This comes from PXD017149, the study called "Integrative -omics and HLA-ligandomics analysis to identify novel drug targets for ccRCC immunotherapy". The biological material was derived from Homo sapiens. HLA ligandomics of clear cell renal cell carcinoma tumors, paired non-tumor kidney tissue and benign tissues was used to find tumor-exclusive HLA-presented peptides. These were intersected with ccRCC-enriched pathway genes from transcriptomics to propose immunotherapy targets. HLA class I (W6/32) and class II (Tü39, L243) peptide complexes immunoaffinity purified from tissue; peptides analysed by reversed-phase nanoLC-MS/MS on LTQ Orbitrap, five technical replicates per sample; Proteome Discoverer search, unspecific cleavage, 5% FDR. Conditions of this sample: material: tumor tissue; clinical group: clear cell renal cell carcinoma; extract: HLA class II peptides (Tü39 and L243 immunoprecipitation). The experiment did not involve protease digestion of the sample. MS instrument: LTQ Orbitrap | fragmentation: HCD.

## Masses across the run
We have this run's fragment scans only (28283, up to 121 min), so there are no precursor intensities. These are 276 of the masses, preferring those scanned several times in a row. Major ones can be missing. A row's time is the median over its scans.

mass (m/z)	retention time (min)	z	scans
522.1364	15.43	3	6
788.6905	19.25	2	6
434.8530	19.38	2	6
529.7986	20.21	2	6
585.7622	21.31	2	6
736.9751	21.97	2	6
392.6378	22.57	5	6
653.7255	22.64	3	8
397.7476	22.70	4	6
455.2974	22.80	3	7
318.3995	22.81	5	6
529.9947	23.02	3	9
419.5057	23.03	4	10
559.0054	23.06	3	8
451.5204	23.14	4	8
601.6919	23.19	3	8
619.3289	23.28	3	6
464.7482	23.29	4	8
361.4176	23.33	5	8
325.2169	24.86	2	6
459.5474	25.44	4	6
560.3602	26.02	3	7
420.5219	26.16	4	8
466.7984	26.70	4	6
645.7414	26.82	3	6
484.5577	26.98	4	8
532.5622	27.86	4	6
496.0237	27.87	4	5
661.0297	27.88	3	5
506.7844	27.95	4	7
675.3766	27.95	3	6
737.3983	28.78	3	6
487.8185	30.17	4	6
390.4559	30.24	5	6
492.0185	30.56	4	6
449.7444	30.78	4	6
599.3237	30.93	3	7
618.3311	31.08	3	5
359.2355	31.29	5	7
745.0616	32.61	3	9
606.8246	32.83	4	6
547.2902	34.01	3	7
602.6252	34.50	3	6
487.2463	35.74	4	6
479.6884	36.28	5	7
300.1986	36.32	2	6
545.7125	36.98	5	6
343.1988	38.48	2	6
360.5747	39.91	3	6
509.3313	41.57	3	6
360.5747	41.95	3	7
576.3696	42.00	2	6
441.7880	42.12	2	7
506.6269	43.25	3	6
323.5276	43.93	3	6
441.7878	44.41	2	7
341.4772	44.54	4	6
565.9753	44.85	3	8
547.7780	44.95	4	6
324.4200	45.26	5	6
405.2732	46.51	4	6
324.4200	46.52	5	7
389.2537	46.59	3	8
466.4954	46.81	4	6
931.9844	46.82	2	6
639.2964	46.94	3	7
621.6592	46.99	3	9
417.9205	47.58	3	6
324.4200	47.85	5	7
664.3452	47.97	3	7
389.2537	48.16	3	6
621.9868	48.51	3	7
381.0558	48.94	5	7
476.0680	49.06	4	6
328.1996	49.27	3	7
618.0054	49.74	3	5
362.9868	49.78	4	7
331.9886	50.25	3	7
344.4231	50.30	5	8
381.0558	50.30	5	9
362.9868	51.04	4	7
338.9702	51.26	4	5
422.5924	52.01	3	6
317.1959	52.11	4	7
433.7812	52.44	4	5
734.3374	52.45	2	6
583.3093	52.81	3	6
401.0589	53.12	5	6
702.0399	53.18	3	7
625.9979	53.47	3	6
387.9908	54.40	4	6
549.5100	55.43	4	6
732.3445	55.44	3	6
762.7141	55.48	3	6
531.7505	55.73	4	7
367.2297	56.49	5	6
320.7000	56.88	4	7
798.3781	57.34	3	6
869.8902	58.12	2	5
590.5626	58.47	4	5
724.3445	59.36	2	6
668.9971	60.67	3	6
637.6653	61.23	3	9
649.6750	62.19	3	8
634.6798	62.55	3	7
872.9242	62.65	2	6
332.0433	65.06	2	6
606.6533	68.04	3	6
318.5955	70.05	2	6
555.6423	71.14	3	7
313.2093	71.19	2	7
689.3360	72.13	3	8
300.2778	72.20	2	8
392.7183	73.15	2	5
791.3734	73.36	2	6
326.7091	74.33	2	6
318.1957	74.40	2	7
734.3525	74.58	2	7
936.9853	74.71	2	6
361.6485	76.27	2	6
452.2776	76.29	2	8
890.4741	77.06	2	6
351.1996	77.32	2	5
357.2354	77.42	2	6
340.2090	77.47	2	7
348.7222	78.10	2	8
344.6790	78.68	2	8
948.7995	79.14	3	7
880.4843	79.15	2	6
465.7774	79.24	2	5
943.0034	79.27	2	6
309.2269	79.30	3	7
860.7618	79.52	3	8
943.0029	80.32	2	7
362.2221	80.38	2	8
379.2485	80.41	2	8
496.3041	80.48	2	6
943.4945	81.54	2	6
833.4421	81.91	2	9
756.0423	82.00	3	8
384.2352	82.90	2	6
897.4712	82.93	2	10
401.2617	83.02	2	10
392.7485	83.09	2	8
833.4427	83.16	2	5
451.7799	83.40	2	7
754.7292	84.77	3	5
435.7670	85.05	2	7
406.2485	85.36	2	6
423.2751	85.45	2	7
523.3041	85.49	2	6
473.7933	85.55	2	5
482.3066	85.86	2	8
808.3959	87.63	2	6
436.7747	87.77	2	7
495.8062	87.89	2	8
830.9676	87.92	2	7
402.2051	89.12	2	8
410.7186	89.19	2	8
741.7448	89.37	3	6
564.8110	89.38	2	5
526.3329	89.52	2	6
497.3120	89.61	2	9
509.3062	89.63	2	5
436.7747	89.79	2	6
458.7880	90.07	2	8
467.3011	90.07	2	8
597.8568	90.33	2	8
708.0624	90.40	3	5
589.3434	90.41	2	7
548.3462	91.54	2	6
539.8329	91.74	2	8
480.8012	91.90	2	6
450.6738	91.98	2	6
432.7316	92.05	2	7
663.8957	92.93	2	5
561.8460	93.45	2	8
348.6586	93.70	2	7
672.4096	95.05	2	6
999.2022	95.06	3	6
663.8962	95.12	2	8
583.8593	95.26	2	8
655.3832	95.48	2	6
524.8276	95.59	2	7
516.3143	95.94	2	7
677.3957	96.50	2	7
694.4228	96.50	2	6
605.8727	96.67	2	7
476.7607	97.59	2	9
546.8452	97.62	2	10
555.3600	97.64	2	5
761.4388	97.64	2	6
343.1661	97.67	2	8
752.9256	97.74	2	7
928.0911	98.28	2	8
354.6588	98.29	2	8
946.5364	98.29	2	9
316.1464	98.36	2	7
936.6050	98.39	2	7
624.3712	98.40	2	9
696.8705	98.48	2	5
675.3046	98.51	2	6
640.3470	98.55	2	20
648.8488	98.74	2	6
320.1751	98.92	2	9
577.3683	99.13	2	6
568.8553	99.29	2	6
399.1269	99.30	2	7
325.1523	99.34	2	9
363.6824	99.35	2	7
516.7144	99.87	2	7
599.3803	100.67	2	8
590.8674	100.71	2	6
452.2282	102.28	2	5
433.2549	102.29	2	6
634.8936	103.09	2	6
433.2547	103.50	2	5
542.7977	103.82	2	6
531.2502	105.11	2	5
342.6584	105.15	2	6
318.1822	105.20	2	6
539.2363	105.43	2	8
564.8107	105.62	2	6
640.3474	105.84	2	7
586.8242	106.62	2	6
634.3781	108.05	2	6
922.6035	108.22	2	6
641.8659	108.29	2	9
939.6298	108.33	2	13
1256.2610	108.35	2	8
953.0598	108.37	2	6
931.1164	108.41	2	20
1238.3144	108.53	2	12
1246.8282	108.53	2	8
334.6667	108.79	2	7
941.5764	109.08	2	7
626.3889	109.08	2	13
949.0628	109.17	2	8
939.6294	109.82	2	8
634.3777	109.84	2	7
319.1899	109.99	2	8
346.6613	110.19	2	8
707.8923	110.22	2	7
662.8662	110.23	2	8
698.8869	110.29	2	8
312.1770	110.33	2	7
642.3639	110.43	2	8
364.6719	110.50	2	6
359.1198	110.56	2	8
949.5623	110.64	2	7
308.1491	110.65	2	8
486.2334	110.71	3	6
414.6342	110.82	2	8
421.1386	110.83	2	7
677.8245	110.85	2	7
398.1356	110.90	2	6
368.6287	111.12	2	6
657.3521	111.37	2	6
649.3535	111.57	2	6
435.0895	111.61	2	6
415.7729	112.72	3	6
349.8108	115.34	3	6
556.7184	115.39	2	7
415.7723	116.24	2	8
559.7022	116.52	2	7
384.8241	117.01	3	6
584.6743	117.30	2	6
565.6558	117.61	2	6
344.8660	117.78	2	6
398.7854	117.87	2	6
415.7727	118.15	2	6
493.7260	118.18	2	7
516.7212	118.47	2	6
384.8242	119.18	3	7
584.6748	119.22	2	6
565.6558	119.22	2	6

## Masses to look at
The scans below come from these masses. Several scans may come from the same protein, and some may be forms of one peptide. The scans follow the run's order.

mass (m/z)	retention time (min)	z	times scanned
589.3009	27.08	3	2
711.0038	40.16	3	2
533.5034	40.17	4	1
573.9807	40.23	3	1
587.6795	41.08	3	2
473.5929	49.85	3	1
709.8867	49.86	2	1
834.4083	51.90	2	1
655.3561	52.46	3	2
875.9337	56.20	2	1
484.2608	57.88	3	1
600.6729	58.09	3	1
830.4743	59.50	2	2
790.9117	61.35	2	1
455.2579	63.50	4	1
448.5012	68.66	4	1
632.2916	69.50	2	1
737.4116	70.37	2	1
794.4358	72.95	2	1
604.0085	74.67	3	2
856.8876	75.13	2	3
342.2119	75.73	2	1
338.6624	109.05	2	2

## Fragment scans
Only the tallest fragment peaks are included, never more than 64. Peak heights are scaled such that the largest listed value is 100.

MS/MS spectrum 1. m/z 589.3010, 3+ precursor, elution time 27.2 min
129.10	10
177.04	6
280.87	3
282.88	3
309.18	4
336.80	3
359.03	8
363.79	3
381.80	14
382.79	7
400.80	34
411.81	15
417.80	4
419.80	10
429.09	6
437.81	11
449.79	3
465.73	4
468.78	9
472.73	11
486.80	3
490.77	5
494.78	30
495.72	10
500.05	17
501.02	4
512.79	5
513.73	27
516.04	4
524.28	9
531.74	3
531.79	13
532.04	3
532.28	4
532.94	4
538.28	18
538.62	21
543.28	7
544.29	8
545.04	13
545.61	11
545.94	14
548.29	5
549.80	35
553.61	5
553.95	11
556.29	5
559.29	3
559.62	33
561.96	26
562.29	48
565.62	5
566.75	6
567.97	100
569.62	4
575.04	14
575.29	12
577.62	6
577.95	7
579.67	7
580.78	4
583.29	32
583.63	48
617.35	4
First choice: REIFNM(+15.99)ARDQRSRA
Probability correct: 60%
From: Apolipoprotein B-100 (APOB, P04114), if the peptide is right
Labelled peaks: y5 (617.35), y5++ (309.18), b9++ (575.29), b9-NH3++ (566.75), precursor-CH4SO+++ (567.97), precursor-H2O+++ (583.29), precursor-NH3+++ (583.63)

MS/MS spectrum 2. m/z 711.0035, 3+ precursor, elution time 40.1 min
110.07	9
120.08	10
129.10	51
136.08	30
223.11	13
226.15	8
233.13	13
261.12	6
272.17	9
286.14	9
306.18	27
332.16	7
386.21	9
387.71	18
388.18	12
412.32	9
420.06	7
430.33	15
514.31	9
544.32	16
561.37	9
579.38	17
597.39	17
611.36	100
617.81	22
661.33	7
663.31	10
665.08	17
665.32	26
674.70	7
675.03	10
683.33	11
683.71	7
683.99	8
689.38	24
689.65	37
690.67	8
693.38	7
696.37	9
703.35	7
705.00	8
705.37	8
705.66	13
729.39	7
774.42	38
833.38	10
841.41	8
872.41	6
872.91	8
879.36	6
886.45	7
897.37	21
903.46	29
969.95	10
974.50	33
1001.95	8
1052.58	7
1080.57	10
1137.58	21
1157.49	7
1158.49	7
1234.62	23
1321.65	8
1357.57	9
First choice: KSGDFQM(+15.99)SPYAEYPKNPR
Probability correct: 99%
From: Protein HEG homolog 1 (HEG1, Q9ULI3)
Labelled peaks: y2 (272.17), y3 (386.21), y4 (514.31), y5 (611.36), y5++ (306.18), y6 (774.42), y6++ (387.71), y7 (903.46), y8 (974.50), y10 (1234.62), y10++ (617.81), y11 (1321.65), y11++ (661.33), y14++ (872.41), y17++ (1001.95), b4 (388.18), b6 (663.31), b6++ (332.16), b8 (897.37), b10 (1157.49), b12 (1357.57), y17-CH4SO++ (969.95), b8-CH4SO (833.38), b8-H2O (879.36), precursor-H2O+++ (705.00), internal-PK (226.15), internal-PY-CO (233.13), internal-PY (261.12), F immonium (120.08), Y immonium (136.08), y14++ M+1 (872.91), b10 M+1 (1158.49)

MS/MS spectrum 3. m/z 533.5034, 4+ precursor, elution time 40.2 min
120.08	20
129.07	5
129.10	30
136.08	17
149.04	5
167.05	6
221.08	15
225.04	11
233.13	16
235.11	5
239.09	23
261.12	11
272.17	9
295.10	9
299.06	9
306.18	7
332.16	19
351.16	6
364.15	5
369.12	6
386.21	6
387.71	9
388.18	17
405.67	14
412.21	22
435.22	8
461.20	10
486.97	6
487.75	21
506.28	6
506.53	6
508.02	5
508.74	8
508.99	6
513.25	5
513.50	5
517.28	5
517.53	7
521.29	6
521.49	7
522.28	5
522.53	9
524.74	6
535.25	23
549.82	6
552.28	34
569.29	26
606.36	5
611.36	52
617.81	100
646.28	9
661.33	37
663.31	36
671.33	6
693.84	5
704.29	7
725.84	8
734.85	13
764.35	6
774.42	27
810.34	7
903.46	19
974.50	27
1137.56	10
The same neutral mass as scan 2, at another charge and at about the same time. Recurring here: scan 2's y5, y5++, y6, y6++, y7, y8, y10++ and y11++.
First choice: KSGDFQM(+15.99)SPYAEYPKNPR
Probability correct: 99%
From: Protein HEG homolog 1 (HEG1, Q9ULI3)
Labelled peaks: y2 (272.17), y3 (386.21), y5 (611.36), y5++ (306.18), y6 (774.42), y6++ (387.71), y7 (903.46), y8 (974.50), y8++ (487.75), y9 (1137.56), y9++ (569.29), y10++ (617.81), y10+++ (412.21), y11++ (661.33), y12++ (734.85), b4 (388.18), b5 (535.25), b6 (663.31), b6++ (332.16), b7 (810.34), b7++ (405.67), y12-H2O++ (725.84), b6-NH3 (646.28), internal-PY-CO (233.13), internal-YA (235.11), internal-PY (261.12), internal-YAE (364.15), internal-PYAE (461.20), F immonium (120.08), Y immonium (136.08)

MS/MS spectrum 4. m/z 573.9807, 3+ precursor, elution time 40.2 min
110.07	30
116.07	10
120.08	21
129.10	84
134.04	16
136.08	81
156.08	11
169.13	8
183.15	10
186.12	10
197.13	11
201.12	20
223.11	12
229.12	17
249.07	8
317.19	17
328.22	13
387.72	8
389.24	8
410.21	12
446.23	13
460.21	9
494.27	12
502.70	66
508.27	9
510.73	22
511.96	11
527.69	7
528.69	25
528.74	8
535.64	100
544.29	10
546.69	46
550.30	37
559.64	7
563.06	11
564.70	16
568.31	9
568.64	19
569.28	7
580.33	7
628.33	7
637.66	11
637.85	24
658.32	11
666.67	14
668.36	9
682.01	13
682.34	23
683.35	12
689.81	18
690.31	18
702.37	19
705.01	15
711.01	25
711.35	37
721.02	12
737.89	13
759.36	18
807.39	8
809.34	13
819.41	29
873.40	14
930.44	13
First choice: DLRHLRAVPTDEARA
Probability correct: 99%
From: Ras-related protein Rab-11B (RAB11B, Q15907) (or a close relative)
Labelled peaks: y3 (317.19), y4 (446.23), y7 (759.36), y12++ (668.36), y14+++ (535.64), b2 (229.12), b10++ (580.33), b11++ (637.85), b12++ (702.37), b13++ (737.89), b6-NH3++ (387.72), a2 (201.12), precursor-NH3+++ (568.31), H immonium (110.07)

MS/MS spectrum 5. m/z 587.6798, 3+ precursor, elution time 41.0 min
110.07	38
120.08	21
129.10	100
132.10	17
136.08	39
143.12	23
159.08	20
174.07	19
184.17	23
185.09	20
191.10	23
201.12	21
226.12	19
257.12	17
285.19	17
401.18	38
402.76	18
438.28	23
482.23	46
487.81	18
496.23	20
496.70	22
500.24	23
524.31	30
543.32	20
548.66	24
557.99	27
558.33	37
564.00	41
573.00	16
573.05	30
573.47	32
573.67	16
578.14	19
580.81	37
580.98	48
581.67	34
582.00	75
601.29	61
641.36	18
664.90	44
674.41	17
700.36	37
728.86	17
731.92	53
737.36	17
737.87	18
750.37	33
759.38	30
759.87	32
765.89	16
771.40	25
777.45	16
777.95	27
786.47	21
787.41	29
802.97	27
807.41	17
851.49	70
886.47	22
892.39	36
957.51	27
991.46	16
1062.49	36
First choice: RPRAPIIAVTRNPQTA
Probability correct: 90%
From: Pyruvate kinase PKM (PKM, P14618)
Labelled peaks: y2 (191.10), y7 (787.41), y8 (886.47), y9 (957.51), y15++ (802.97), b7++ (402.76), b8++ (438.28), b9++ (487.81), b6-NH3 (674.41), b12-NH3++ (664.90), b14-NH3++ (777.45), precursor-H2O+++ (581.67), precursor-NH3+++ (582.00), b14-NH3++ M+1 (777.95)
Likely interfering peptide: TGENYRGNVAVTVSGHT [z=3] - b2 (159.08), y2 (257.12), y4 (401.18), y5 (500.24), y6 (601.29), y7 (700.36), y8 (771.40), b8 (892.39), b9 (991.46), b10 (1062.49)

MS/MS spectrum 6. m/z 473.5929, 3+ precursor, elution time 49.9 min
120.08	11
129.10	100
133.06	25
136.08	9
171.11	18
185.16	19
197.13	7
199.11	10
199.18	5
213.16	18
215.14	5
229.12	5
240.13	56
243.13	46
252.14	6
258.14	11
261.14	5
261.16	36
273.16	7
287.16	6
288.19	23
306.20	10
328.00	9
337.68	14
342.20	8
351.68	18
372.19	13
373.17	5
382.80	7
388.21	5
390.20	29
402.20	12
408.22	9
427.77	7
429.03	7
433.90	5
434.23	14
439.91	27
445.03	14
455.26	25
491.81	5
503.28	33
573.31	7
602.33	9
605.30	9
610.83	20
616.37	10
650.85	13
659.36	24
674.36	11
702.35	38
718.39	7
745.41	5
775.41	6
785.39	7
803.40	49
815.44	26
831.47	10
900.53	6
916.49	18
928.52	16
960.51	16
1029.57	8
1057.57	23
First choice: TPTRFAEIIEKN
Probability correct: 99%
From: Cytosol aminopeptidase (LAP3, P28838)
Labelled peaks: y1 (133.06), y2 (261.16), y3 (390.20), y4 (503.28), y4++ (252.14), y5 (616.37), y6 (745.41), y10++ (610.83), y11++ (659.36), y11+++ (439.91), b2 (199.11), b6 (674.36), b6++ (337.68), b7 (803.40), b7++ (402.20), b8 (916.49), b9 (1029.57), y3-H2O (372.19), y3-NH3 (373.17), y11-NH3++ (650.85), b7-H2O (785.39), a2 (171.11), a7 (775.41), internal-PTRFA (573.31), internal-PTRFAE (702.35), F immonium (120.08)

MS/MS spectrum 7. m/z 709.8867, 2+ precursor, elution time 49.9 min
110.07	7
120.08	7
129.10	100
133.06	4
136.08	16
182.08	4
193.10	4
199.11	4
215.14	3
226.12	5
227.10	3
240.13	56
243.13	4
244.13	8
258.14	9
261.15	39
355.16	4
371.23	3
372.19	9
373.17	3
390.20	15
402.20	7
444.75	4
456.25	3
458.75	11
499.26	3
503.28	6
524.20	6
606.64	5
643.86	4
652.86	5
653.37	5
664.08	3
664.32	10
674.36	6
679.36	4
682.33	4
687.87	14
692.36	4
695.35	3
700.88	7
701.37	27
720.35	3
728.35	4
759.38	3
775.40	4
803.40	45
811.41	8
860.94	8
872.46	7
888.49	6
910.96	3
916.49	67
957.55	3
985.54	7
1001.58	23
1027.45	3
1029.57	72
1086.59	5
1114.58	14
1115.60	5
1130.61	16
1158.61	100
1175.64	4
Same neutral mass as scan 6, at another charge and at about the same time. Recurring here: scan 6's b7, b7++, b8, b9, y1, y2, y3 and y4.
First choice: TPTRFAEIIEKN
Probability correct: 99%
From: Cytosol aminopeptidase (LAP3, P28838)
Labelled peaks: y1 (133.06), y2 (261.15), y3 (390.20), y4 (503.28), b2 (199.11), b4 (456.25), b6 (674.36), b7 (803.40), b7++ (402.20), b8 (916.49), b8++ (458.75), b9 (1029.57), b10 (1158.61), b11++ (643.86), y2-NH3 (244.13), y3-H2O (372.19), y3-NH3 (373.17), a8 (888.49), a9 (1001.58), a10 (1130.61), precursor-H2O++ (700.88), precursor-NH3++ (701.37), internal-EI-CO (215.14), internal-EK-H2O (240.13), internal-EI (243.13), internal-EK (258.14), internal-IEK (371.23), F immonium (120.08)

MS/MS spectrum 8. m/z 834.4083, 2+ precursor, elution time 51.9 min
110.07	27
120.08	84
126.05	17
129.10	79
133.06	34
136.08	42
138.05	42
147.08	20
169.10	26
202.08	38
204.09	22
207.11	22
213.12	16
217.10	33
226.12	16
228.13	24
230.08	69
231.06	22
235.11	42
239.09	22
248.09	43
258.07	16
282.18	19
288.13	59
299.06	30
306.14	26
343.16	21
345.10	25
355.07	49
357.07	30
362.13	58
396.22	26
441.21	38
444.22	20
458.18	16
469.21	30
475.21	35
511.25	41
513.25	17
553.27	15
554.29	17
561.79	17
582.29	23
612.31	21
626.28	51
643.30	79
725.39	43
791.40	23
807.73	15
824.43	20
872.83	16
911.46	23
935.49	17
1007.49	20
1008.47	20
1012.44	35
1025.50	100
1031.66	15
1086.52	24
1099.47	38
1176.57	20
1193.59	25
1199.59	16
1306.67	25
First choice: FSAYIKNSNPALNDN
Probability correct: 99%
From: Chloride intracellular channel protein 1 (CLIC1, O00299)
Labelled peaks: y1 (133.06), y2 (248.09), y3 (362.13), y4 (475.21), y6 (643.30), y10 (1086.52), y11 (1199.59), b2 (235.11), b3 (306.14), b4 (469.21), b5 (582.29), b7 (824.43), b8 (911.46), b9 (1025.50), b9++ (513.25), b10++ (561.79), b11 (1193.59), b12 (1306.67), y2-H2O (230.08), y2-NH3 (231.06), y3-NH3 (345.10), y4-NH3 (458.18), y6-NH3 (626.28), b2-H2O (217.10), b3-H2O (288.13), b9-H2O (1007.49), b9-NH3 (1008.47), b10-NH3++ (553.27), b11-NH3 (1176.57), a2 (207.11), a4 (441.21), a5 (554.29), internal-PA (169.10), internal-NS (202.08), internal-LN (228.13), internal-PAL (282.18), internal-LND (343.16), internal-NPAL (396.22), internal-KNSN (444.22), internal-PALND (511.25), F immonium (120.08), Y immonium (136.08)

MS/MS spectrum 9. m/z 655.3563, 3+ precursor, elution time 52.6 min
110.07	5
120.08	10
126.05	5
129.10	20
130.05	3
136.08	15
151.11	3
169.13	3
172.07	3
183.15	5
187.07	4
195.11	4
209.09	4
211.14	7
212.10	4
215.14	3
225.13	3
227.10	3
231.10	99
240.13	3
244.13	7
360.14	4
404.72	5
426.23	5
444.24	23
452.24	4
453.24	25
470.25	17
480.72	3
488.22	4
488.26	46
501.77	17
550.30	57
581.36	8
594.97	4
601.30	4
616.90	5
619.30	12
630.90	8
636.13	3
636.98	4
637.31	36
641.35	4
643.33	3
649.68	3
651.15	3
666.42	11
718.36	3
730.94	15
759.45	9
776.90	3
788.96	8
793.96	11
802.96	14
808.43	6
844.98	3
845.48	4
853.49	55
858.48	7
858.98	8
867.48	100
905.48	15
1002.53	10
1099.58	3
First choice: unknown

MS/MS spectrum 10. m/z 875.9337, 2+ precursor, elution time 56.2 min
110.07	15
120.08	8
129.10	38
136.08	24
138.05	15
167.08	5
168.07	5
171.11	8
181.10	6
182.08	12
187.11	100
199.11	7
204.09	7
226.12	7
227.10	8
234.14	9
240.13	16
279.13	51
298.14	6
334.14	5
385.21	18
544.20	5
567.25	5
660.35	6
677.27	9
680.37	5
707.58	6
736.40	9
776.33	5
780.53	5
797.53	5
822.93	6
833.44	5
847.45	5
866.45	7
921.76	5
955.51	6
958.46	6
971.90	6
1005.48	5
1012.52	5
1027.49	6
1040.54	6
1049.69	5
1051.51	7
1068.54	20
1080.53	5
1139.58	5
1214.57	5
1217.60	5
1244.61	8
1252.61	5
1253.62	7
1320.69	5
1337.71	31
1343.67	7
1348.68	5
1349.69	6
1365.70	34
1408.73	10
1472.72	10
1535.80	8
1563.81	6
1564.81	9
First choice: SVM(+15.99)PSPKVSDTVVEPY
Probability correct: 90%
From: Tubulin beta-6 chain (TUBB6, Q9BUF5) (or a close relative)
Labelled peaks: y1 (182.08), y2 (279.13), b2 (187.11), b3 (334.14), b12 (1244.61), b13 (1343.67), b14 (1472.72), b14-CH4SO (1408.73), Y immonium (136.08)

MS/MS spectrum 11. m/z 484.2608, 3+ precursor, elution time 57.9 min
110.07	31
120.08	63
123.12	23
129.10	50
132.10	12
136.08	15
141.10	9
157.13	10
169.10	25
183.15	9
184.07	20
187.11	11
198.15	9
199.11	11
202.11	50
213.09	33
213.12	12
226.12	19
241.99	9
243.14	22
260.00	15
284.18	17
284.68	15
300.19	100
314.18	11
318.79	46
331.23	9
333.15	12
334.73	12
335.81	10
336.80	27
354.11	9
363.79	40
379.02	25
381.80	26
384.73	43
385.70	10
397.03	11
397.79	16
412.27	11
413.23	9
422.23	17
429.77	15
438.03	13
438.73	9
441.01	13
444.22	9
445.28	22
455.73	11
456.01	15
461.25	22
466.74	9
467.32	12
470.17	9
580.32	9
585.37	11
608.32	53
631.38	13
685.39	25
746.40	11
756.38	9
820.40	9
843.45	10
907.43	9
First choice: KQGFFPDSVNKAL
Probability correct: 99%
From: Apolipoprotein B-100 (APOB, P04114)
Labelled peaks: y1 (132.10), y3 (331.23), y4 (445.28), y6 (631.38), y7 (746.40), y8 (843.45), y8++ (422.23), b3 (314.18), b4 (461.25), b5 (608.32), b7 (820.40), b8 (907.43), y8-H2O++ (413.23), b2-H2O++ (120.08), b4-NH3 (444.22), a5 (580.32), internal-QGF (333.15)

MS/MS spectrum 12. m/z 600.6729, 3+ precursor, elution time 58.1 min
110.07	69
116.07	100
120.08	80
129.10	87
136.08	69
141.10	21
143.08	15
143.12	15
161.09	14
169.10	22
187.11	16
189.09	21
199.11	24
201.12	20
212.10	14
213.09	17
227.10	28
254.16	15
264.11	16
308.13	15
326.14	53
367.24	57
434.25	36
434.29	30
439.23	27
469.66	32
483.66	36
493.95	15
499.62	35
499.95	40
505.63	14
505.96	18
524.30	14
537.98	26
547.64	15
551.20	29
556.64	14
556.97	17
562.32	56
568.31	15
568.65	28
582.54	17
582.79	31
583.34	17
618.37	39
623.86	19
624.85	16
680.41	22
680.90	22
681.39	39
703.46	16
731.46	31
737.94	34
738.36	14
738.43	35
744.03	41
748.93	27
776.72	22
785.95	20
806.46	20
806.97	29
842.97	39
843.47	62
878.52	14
First choice: STHILQWLKRVHANP
Probability correct: 90%
From: Apolipoprotein B-100 (APOB, P04114)
Labelled peaks: y1 (116.07), y10++ (624.85), y11++ (681.39), y12++ (737.94), y13++ (806.46), y13+++ (537.98), b2 (189.09), b3 (326.14), b4 (439.23), b13++ (785.95), b14++ (842.97), y2-H2O (212.10), y2-NH3 (213.09), b3-H2O (308.13), b10-NH3++ (623.86), a2 (161.09), H immonium (110.07), y12++ M+1 (738.43), y13++ M+1 (806.97), b14++ M+1 (843.47)

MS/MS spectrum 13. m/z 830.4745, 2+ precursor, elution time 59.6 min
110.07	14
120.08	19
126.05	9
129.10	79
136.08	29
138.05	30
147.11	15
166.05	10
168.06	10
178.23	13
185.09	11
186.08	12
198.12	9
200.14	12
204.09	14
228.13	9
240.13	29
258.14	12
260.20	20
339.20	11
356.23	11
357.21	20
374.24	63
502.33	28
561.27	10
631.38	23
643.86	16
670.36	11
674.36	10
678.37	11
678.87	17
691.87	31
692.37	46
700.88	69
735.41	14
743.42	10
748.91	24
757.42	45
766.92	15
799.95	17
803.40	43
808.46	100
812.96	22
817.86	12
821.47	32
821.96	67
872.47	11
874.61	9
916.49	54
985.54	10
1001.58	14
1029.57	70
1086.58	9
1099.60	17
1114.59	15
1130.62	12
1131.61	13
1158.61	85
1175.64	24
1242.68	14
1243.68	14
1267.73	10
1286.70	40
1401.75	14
Relative to scan 7, this peptide measures about 241.18 Da heavier. The peaks in common include that scan's b6, b7, b8, b9, b10 and b11++. Moved by the same mass: scan 7's y1 to 374.24 (y3 here), y2 to 502.33 (y4 here), y3 to 631.38 (y5 here).
First choice: TPTRFAEIIEKNLK
Probability correct: 99%
From: Cytosol aminopeptidase (LAP3, P28838)
Labelled peaks: y1 (147.11), y2 (260.20), y3 (374.24), y4 (502.33), y5 (631.38), b6 (674.36), b7 (803.40), b8 (916.49), b9 (1029.57), b10 (1158.61), b11 (1286.70), b11++ (643.86), b12++ (700.88), b13++ (757.42), y1-H2O (129.10), y3-H2O (356.23), y3-NH3 (357.21), b12-H2O++ (691.87), b12-NH3++ (692.37), b13-NH3++ (748.91), a9 (1001.58), a10 (1130.62), precursor-H2O++ (821.47), precursor-NH3++ (821.96), internal-NL-CO (200.14), internal-NL (228.13), internal-EK-H2O (240.13), internal-EK (258.14), F immonium (120.08), a10 M+1 (1131.61)

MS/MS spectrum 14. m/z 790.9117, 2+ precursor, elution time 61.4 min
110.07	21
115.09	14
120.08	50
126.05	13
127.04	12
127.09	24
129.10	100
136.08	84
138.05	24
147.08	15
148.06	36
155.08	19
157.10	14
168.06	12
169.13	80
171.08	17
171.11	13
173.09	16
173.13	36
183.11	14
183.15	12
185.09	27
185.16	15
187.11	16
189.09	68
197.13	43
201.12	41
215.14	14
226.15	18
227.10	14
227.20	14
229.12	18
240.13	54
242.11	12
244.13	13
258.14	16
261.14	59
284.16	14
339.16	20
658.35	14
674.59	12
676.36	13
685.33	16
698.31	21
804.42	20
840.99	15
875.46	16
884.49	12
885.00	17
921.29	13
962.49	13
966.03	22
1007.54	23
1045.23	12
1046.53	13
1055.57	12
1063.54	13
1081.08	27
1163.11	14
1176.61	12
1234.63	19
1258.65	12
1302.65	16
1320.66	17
First choice: EKGVYVQASTLGSLE
Probability correct: 99%
From: Eukaryotic translation initiation factor 5B (EIF5B, O60841)
Labelled peaks: y1 (148.06), y2 (261.14), b2 (258.14), b6 (676.36), b7 (804.42), b8 (875.46), b9 (962.49), b10 (1063.54), b11 (1176.61), b13 (1320.66), b2-H2O (240.13), b6-H2O (658.35), b10-NH3 (1046.53), b13-H2O (1302.65), Y immonium (136.08)

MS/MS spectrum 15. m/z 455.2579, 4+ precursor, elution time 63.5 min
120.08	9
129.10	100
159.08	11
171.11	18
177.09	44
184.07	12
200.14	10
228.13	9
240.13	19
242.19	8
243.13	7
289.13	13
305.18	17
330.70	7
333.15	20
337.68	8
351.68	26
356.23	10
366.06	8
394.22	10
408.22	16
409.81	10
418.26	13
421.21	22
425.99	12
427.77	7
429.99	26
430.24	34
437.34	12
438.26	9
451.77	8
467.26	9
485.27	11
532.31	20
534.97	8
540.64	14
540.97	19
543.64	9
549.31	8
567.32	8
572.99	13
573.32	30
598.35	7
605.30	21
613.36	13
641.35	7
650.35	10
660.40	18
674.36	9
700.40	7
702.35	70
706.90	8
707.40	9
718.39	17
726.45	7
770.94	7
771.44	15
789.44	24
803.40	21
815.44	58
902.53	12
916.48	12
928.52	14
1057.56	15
Against scan 13, this peptide measures about 158.07 Da heavier. Shared peaks include that scan's b6, b7 and b8. Moved by the same mass: scan 13's y1 to 305.18 (y3 here), y2 to 418.26 (y4 here), y3 to 532.31 (y5 here), y4 to 660.40 (y6 here), y5 to 789.44 (y7 here).
First choice: TPTRFAEIIEKNLKSA
Probability correct: 99%
From: Cytosol aminopeptidase (LAP3, P28838)
Labelled peaks: y2 (177.09), y3 (305.18), y4 (418.26), y5 (532.31), y6 (660.40), y6++ (330.70), y7 (789.44), y8 (902.53), y8++ (451.77), y14+++ (540.64), y15+++ (572.99), y15++++ (429.99), b6 (674.36), b6++ (337.68), b7 (803.40), b8 (916.48), y2-H2O (159.08), y7-H2O (771.44), a2 (171.11), internal-KNL (356.23), internal-IEKN (485.27), internal-PTRFAE (702.35), F immonium (120.08), y15++++ M+1 (430.24), y14+++ M+1 (540.97)

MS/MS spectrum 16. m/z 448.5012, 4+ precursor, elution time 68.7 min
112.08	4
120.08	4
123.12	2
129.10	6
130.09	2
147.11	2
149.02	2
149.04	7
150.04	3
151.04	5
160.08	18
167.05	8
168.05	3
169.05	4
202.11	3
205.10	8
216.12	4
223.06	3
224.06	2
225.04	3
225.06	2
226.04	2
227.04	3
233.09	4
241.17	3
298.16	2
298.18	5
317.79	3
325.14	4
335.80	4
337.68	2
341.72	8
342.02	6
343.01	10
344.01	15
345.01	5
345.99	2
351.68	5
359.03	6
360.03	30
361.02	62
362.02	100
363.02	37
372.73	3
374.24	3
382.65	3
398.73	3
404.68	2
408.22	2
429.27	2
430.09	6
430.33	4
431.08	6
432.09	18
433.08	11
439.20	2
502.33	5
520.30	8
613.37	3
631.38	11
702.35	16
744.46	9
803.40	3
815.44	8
Compared with scan 13, this peptide measures about 131.04 Da heavier. Recurring here: that scan's y1, y3, y4 and y5.
First choice: MTPTRFAEIIEKNLK
Probability correct: 90%
From: Cytosol aminopeptidase (LAP3, P28838)
Labelled peaks: y1 (147.11), y3 (374.24), y4 (502.33), y5 (631.38), y6 (744.46), y6++ (372.73), y7++ (429.27), y13+++ (520.30), b2 (233.09), y1-H2O (129.10), y1-NH3 (130.09), y5-H2O (613.37), a2 (205.10), F immonium (120.08)

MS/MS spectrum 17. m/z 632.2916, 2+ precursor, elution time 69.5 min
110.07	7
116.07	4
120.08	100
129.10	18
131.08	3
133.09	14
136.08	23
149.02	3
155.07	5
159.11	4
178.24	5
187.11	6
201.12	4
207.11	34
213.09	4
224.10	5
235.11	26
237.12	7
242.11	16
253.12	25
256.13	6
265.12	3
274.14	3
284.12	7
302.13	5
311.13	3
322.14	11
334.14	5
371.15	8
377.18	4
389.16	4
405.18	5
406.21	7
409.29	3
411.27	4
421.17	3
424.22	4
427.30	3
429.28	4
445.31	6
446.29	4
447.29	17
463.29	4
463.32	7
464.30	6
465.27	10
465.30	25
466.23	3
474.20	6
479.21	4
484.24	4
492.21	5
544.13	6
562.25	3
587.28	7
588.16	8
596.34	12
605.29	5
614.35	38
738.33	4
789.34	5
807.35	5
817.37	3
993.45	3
First choice: ASTYSIDSVSFS
Probability correct: 60%
From: Lysosome-associated membrane glycoprotein 2 (LAMP2, P13473), if the peptide is right
Labelled peaks: y2 (253.12), b7 (738.33), y2-H2O (235.11), y3-H2O (322.14), b3-H2O (242.11), b4-H2O (405.18), b5-H2O (492.21), b6-H2O (605.29), b8-H2O (807.35), b10-H2O (993.45), a2 (131.08), internal-SVS-H2O (256.13), internal-SVS (274.14), internal-DSV-H2O (284.12), internal-DSV (302.13), internal-DSVS (389.16), internal-YSID (479.21), F immonium (120.08), Y immonium (136.08)

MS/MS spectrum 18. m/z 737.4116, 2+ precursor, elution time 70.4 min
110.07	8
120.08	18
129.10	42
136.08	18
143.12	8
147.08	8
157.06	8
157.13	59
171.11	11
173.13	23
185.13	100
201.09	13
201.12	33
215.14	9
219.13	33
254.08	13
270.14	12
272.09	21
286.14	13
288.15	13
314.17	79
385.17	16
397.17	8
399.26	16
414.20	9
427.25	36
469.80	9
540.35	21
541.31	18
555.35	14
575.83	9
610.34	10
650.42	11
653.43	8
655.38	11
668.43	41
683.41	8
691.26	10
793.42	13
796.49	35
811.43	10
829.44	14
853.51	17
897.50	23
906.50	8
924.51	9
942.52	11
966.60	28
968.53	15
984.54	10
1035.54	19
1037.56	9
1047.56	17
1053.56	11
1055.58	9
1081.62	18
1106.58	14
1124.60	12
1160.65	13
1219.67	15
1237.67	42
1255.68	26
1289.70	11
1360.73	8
First choice: IAEIKIQGLDSSLS
Probability correct: 99%
From: Intermembrane lipid transfer protein VPS13C (VPS13C, Q709C8)
Labelled peaks: y2 (219.13), y10 (1047.56), y11 (1160.65), y12 (1289.70), y13 (1360.73), b2 (185.13), b3 (314.17), b4 (427.25), b5 (555.35), b6 (668.43), b7 (796.49), b8 (853.51), b9 (966.60), b10 (1081.62), b10++ (541.31), b12 (1255.68), y2-H2O (201.12), y3-H2O (288.15), b6-H2O (650.42), b11-H2O++ (575.83), b12-H2O (1237.67), a2 (157.13), a4 (399.26), internal-GL-CO (143.12), internal-GL (171.11), internal-AE (201.09), internal-GLD (286.14), internal-QGLD (414.20)

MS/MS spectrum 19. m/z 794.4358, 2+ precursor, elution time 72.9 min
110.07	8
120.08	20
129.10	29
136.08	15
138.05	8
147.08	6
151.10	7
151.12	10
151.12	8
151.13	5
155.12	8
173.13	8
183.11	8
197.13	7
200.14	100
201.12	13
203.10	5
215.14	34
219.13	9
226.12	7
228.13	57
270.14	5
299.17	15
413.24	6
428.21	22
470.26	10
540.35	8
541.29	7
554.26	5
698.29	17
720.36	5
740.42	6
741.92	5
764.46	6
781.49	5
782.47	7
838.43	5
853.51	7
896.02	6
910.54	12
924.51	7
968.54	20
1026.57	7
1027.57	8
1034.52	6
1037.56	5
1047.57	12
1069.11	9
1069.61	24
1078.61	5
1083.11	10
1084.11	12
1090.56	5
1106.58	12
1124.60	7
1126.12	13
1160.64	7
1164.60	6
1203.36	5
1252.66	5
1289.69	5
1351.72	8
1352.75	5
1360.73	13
Relative to scan 18, this peptide measures about 114.05 Da heavier. The peaks in common include that scan's y2, y10, y11, y12 and y13. Shifted by that mass: scan 18's b2 to 299.17 (b3 here), b3 to 428.21 (b4 here), b4 to 541.29 (b5 here), b6 to 782.47 (b7 here), b7 to 910.54 (b8 here).
First choice: NIAEIKIQGLDSSLS
Probability correct: 99%
From: Intermembrane lipid transfer protein VPS13C (VPS13C, Q709C8)
Labelled peaks: y2 (219.13), y10 (1047.57), y11 (1160.64), y12 (1289.69), y13 (1360.73), b2 (228.13), b3 (299.17), b4 (428.21), b5 (541.29), b7 (782.47), b8 (910.54), b14++ (741.92), y2-H2O (201.12), b7-H2O (764.46), b13-H2O (1351.72), a2 (200.14)

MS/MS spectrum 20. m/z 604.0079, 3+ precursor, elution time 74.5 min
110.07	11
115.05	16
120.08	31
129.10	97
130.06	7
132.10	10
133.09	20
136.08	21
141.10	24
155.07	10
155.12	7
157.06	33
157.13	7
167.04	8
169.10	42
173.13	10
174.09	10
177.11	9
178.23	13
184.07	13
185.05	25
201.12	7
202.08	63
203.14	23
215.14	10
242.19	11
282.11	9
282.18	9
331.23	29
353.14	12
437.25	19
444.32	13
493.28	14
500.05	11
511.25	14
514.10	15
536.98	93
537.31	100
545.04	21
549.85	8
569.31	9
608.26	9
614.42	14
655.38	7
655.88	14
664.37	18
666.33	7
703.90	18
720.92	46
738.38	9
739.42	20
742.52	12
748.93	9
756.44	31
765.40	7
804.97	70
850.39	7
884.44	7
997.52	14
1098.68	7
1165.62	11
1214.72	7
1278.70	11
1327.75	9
First choice: SNPALNDNLEKGLLKAL
Probability correct: 99%
From: Chloride intracellular channel protein 1 (CLIC1, O00299)
Labelled peaks: y1 (132.10), y2 (203.14), y3 (331.23), y4 (444.32), y6 (614.42), y7 (742.52), y10 (1098.68), y10++ (549.85), y12 (1327.75), y12++ (664.37), y13++ (720.92), y14++ (756.44), y15++ (804.97), y15+++ (536.98), b2 (202.08), y12-H2O++ (655.38), b2-H2O (184.07), b2-NH3 (185.05), b3-NH3 (282.11), b4-NH3 (353.14), a2 (174.09), internal-PAL (282.18), internal-PALND (511.25), y15+++ M+1 (537.31)

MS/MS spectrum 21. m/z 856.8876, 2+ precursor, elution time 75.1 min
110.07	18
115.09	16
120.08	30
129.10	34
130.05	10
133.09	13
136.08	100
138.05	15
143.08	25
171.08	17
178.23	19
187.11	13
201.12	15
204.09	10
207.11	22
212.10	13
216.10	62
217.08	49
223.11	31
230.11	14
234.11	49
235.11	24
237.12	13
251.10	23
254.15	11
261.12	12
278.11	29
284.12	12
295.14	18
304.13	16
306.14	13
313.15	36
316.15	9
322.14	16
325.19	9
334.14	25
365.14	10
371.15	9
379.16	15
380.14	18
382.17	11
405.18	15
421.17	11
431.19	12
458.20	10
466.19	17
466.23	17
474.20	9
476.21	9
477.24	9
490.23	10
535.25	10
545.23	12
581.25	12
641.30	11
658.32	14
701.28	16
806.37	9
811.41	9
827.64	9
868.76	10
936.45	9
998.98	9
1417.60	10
First choice: AASTYSIDSVSFSYNT
Probability correct: 90%
From: Lysosome-associated membrane glycoprotein 2 (LAMP2, P13473)
Labelled peaks: y2 (234.11), b2 (143.08), b3 (230.11), b6 (581.25), y2-H2O (216.10), y2-NH3 (217.08), y3-H2O (379.16), y3-NH3 (380.14), y4-H2O (466.19), y6-NH3 (701.28), b3-H2O (212.10), b4-H2O (313.15), b5-H2O (476.21), a2 (115.09), internal-SV (187.11), internal-SI (201.12), internal-SF-CO (207.11), internal-YS-CO (223.11), internal-SF (235.11), internal-YS (251.10), internal-YN (278.11), internal-SFS-H2O (304.13), internal-SID (316.15), internal-SFS (322.14), internal-SYN (365.14), F immonium (120.08), Y immonium (136.08)

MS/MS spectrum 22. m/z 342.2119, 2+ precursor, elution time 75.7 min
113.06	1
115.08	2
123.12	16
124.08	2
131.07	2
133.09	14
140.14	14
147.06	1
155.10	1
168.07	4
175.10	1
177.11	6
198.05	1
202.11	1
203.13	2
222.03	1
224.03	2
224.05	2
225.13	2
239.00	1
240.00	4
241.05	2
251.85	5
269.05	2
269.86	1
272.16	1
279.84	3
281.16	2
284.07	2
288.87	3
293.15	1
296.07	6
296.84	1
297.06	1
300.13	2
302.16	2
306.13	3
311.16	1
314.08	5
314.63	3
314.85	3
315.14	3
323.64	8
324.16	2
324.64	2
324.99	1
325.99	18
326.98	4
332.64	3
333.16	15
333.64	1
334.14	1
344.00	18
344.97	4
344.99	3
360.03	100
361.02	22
First choice: unassigned

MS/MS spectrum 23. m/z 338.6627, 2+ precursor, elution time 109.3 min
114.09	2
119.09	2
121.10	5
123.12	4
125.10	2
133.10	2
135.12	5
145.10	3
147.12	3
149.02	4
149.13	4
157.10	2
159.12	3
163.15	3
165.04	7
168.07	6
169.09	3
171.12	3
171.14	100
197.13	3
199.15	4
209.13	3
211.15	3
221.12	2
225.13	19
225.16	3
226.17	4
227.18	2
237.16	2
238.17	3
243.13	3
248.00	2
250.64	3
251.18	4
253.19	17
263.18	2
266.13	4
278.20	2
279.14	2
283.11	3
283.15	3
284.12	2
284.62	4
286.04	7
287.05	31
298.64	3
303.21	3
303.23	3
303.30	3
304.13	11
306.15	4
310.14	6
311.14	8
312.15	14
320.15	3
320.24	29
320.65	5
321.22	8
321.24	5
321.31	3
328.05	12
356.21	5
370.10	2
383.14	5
First choice: unassigned

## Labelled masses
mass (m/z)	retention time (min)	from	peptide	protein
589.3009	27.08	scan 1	REIFNM(+15.99)ARDQRSRA (uncertain)	APOB, if the peptide is right
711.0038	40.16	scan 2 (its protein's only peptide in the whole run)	KSGDFQM(+15.99)SPYAEYPKNPR	HEG1 (rests on one peptide)
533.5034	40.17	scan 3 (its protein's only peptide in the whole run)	KSGDFQM(+15.99)SPYAEYPKNPR	HEG1 (rests on one peptide)
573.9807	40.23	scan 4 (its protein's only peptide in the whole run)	DLRHLRAVPTDEARA	RAB11B (or a close relative) (rests on one peptide)
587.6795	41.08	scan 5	RPRAPIIAVTRNPQTA	PKM
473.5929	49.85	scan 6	TPTRFAEIIEKN	LAP3
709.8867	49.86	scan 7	TPTRFAEIIEKN	LAP3
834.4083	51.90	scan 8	FSAYIKNSNPALNDN	CLIC1
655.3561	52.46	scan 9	unknown	-
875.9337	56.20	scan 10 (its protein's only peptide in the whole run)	SVM(+15.99)PSPKVSDTVVEPY	TUBB6 (or a close relative) (rests on one peptide)
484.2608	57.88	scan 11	KQGFFPDSVNKAL	APOB
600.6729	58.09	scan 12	STHILQWLKRVHANP	APOB
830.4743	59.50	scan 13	TPTRFAEIIEKNLK	LAP3
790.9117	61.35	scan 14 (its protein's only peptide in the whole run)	EKGVYVQASTLGSLE	EIF5B (rests on one peptide)
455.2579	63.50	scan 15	TPTRFAEIIEKNLKSA	LAP3
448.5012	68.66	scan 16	MTPTRFAEIIEKNLK	LAP3
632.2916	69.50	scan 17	ASTYSIDSVSFS (uncertain)	LAMP2, if the peptide is right
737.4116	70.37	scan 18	IAEIKIQGLDSSLS	VPS13C
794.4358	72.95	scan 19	NIAEIKIQGLDSSLS	VPS13C
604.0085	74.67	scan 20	SNPALNDNLEKGLLKAL	CLIC1
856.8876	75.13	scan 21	AASTYSIDSVSFSYNT	LAMP2
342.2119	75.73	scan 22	unknown	-
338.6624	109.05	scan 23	unknown	-

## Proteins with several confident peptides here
- Scans 6, 7, 13, 15 and 16: 4 peptides of Cytosol aminopeptidase (LAP3, P28838). These scans cover residues 210-226 of its 519 residues.
- Scans 8 and 20: 2 peptides of Chloride intracellular channel protein 1 (CLIC1, O00299). These scans cover residues 114-137 of its 241 residues.
- Scans 11 and 12: 2 peptides of Apolipoprotein B-100 (APOB, P04114). These scans cover residues 391-405 and 707-719 of its 4563 residues. Scan 1 may belong here too.
- Scans 18 and 19: 2 peptides of Intermembrane lipid transfer protein VPS13C (VPS13C, Q709C8). These scans cover residues 1103-1117 of its 3753 residues.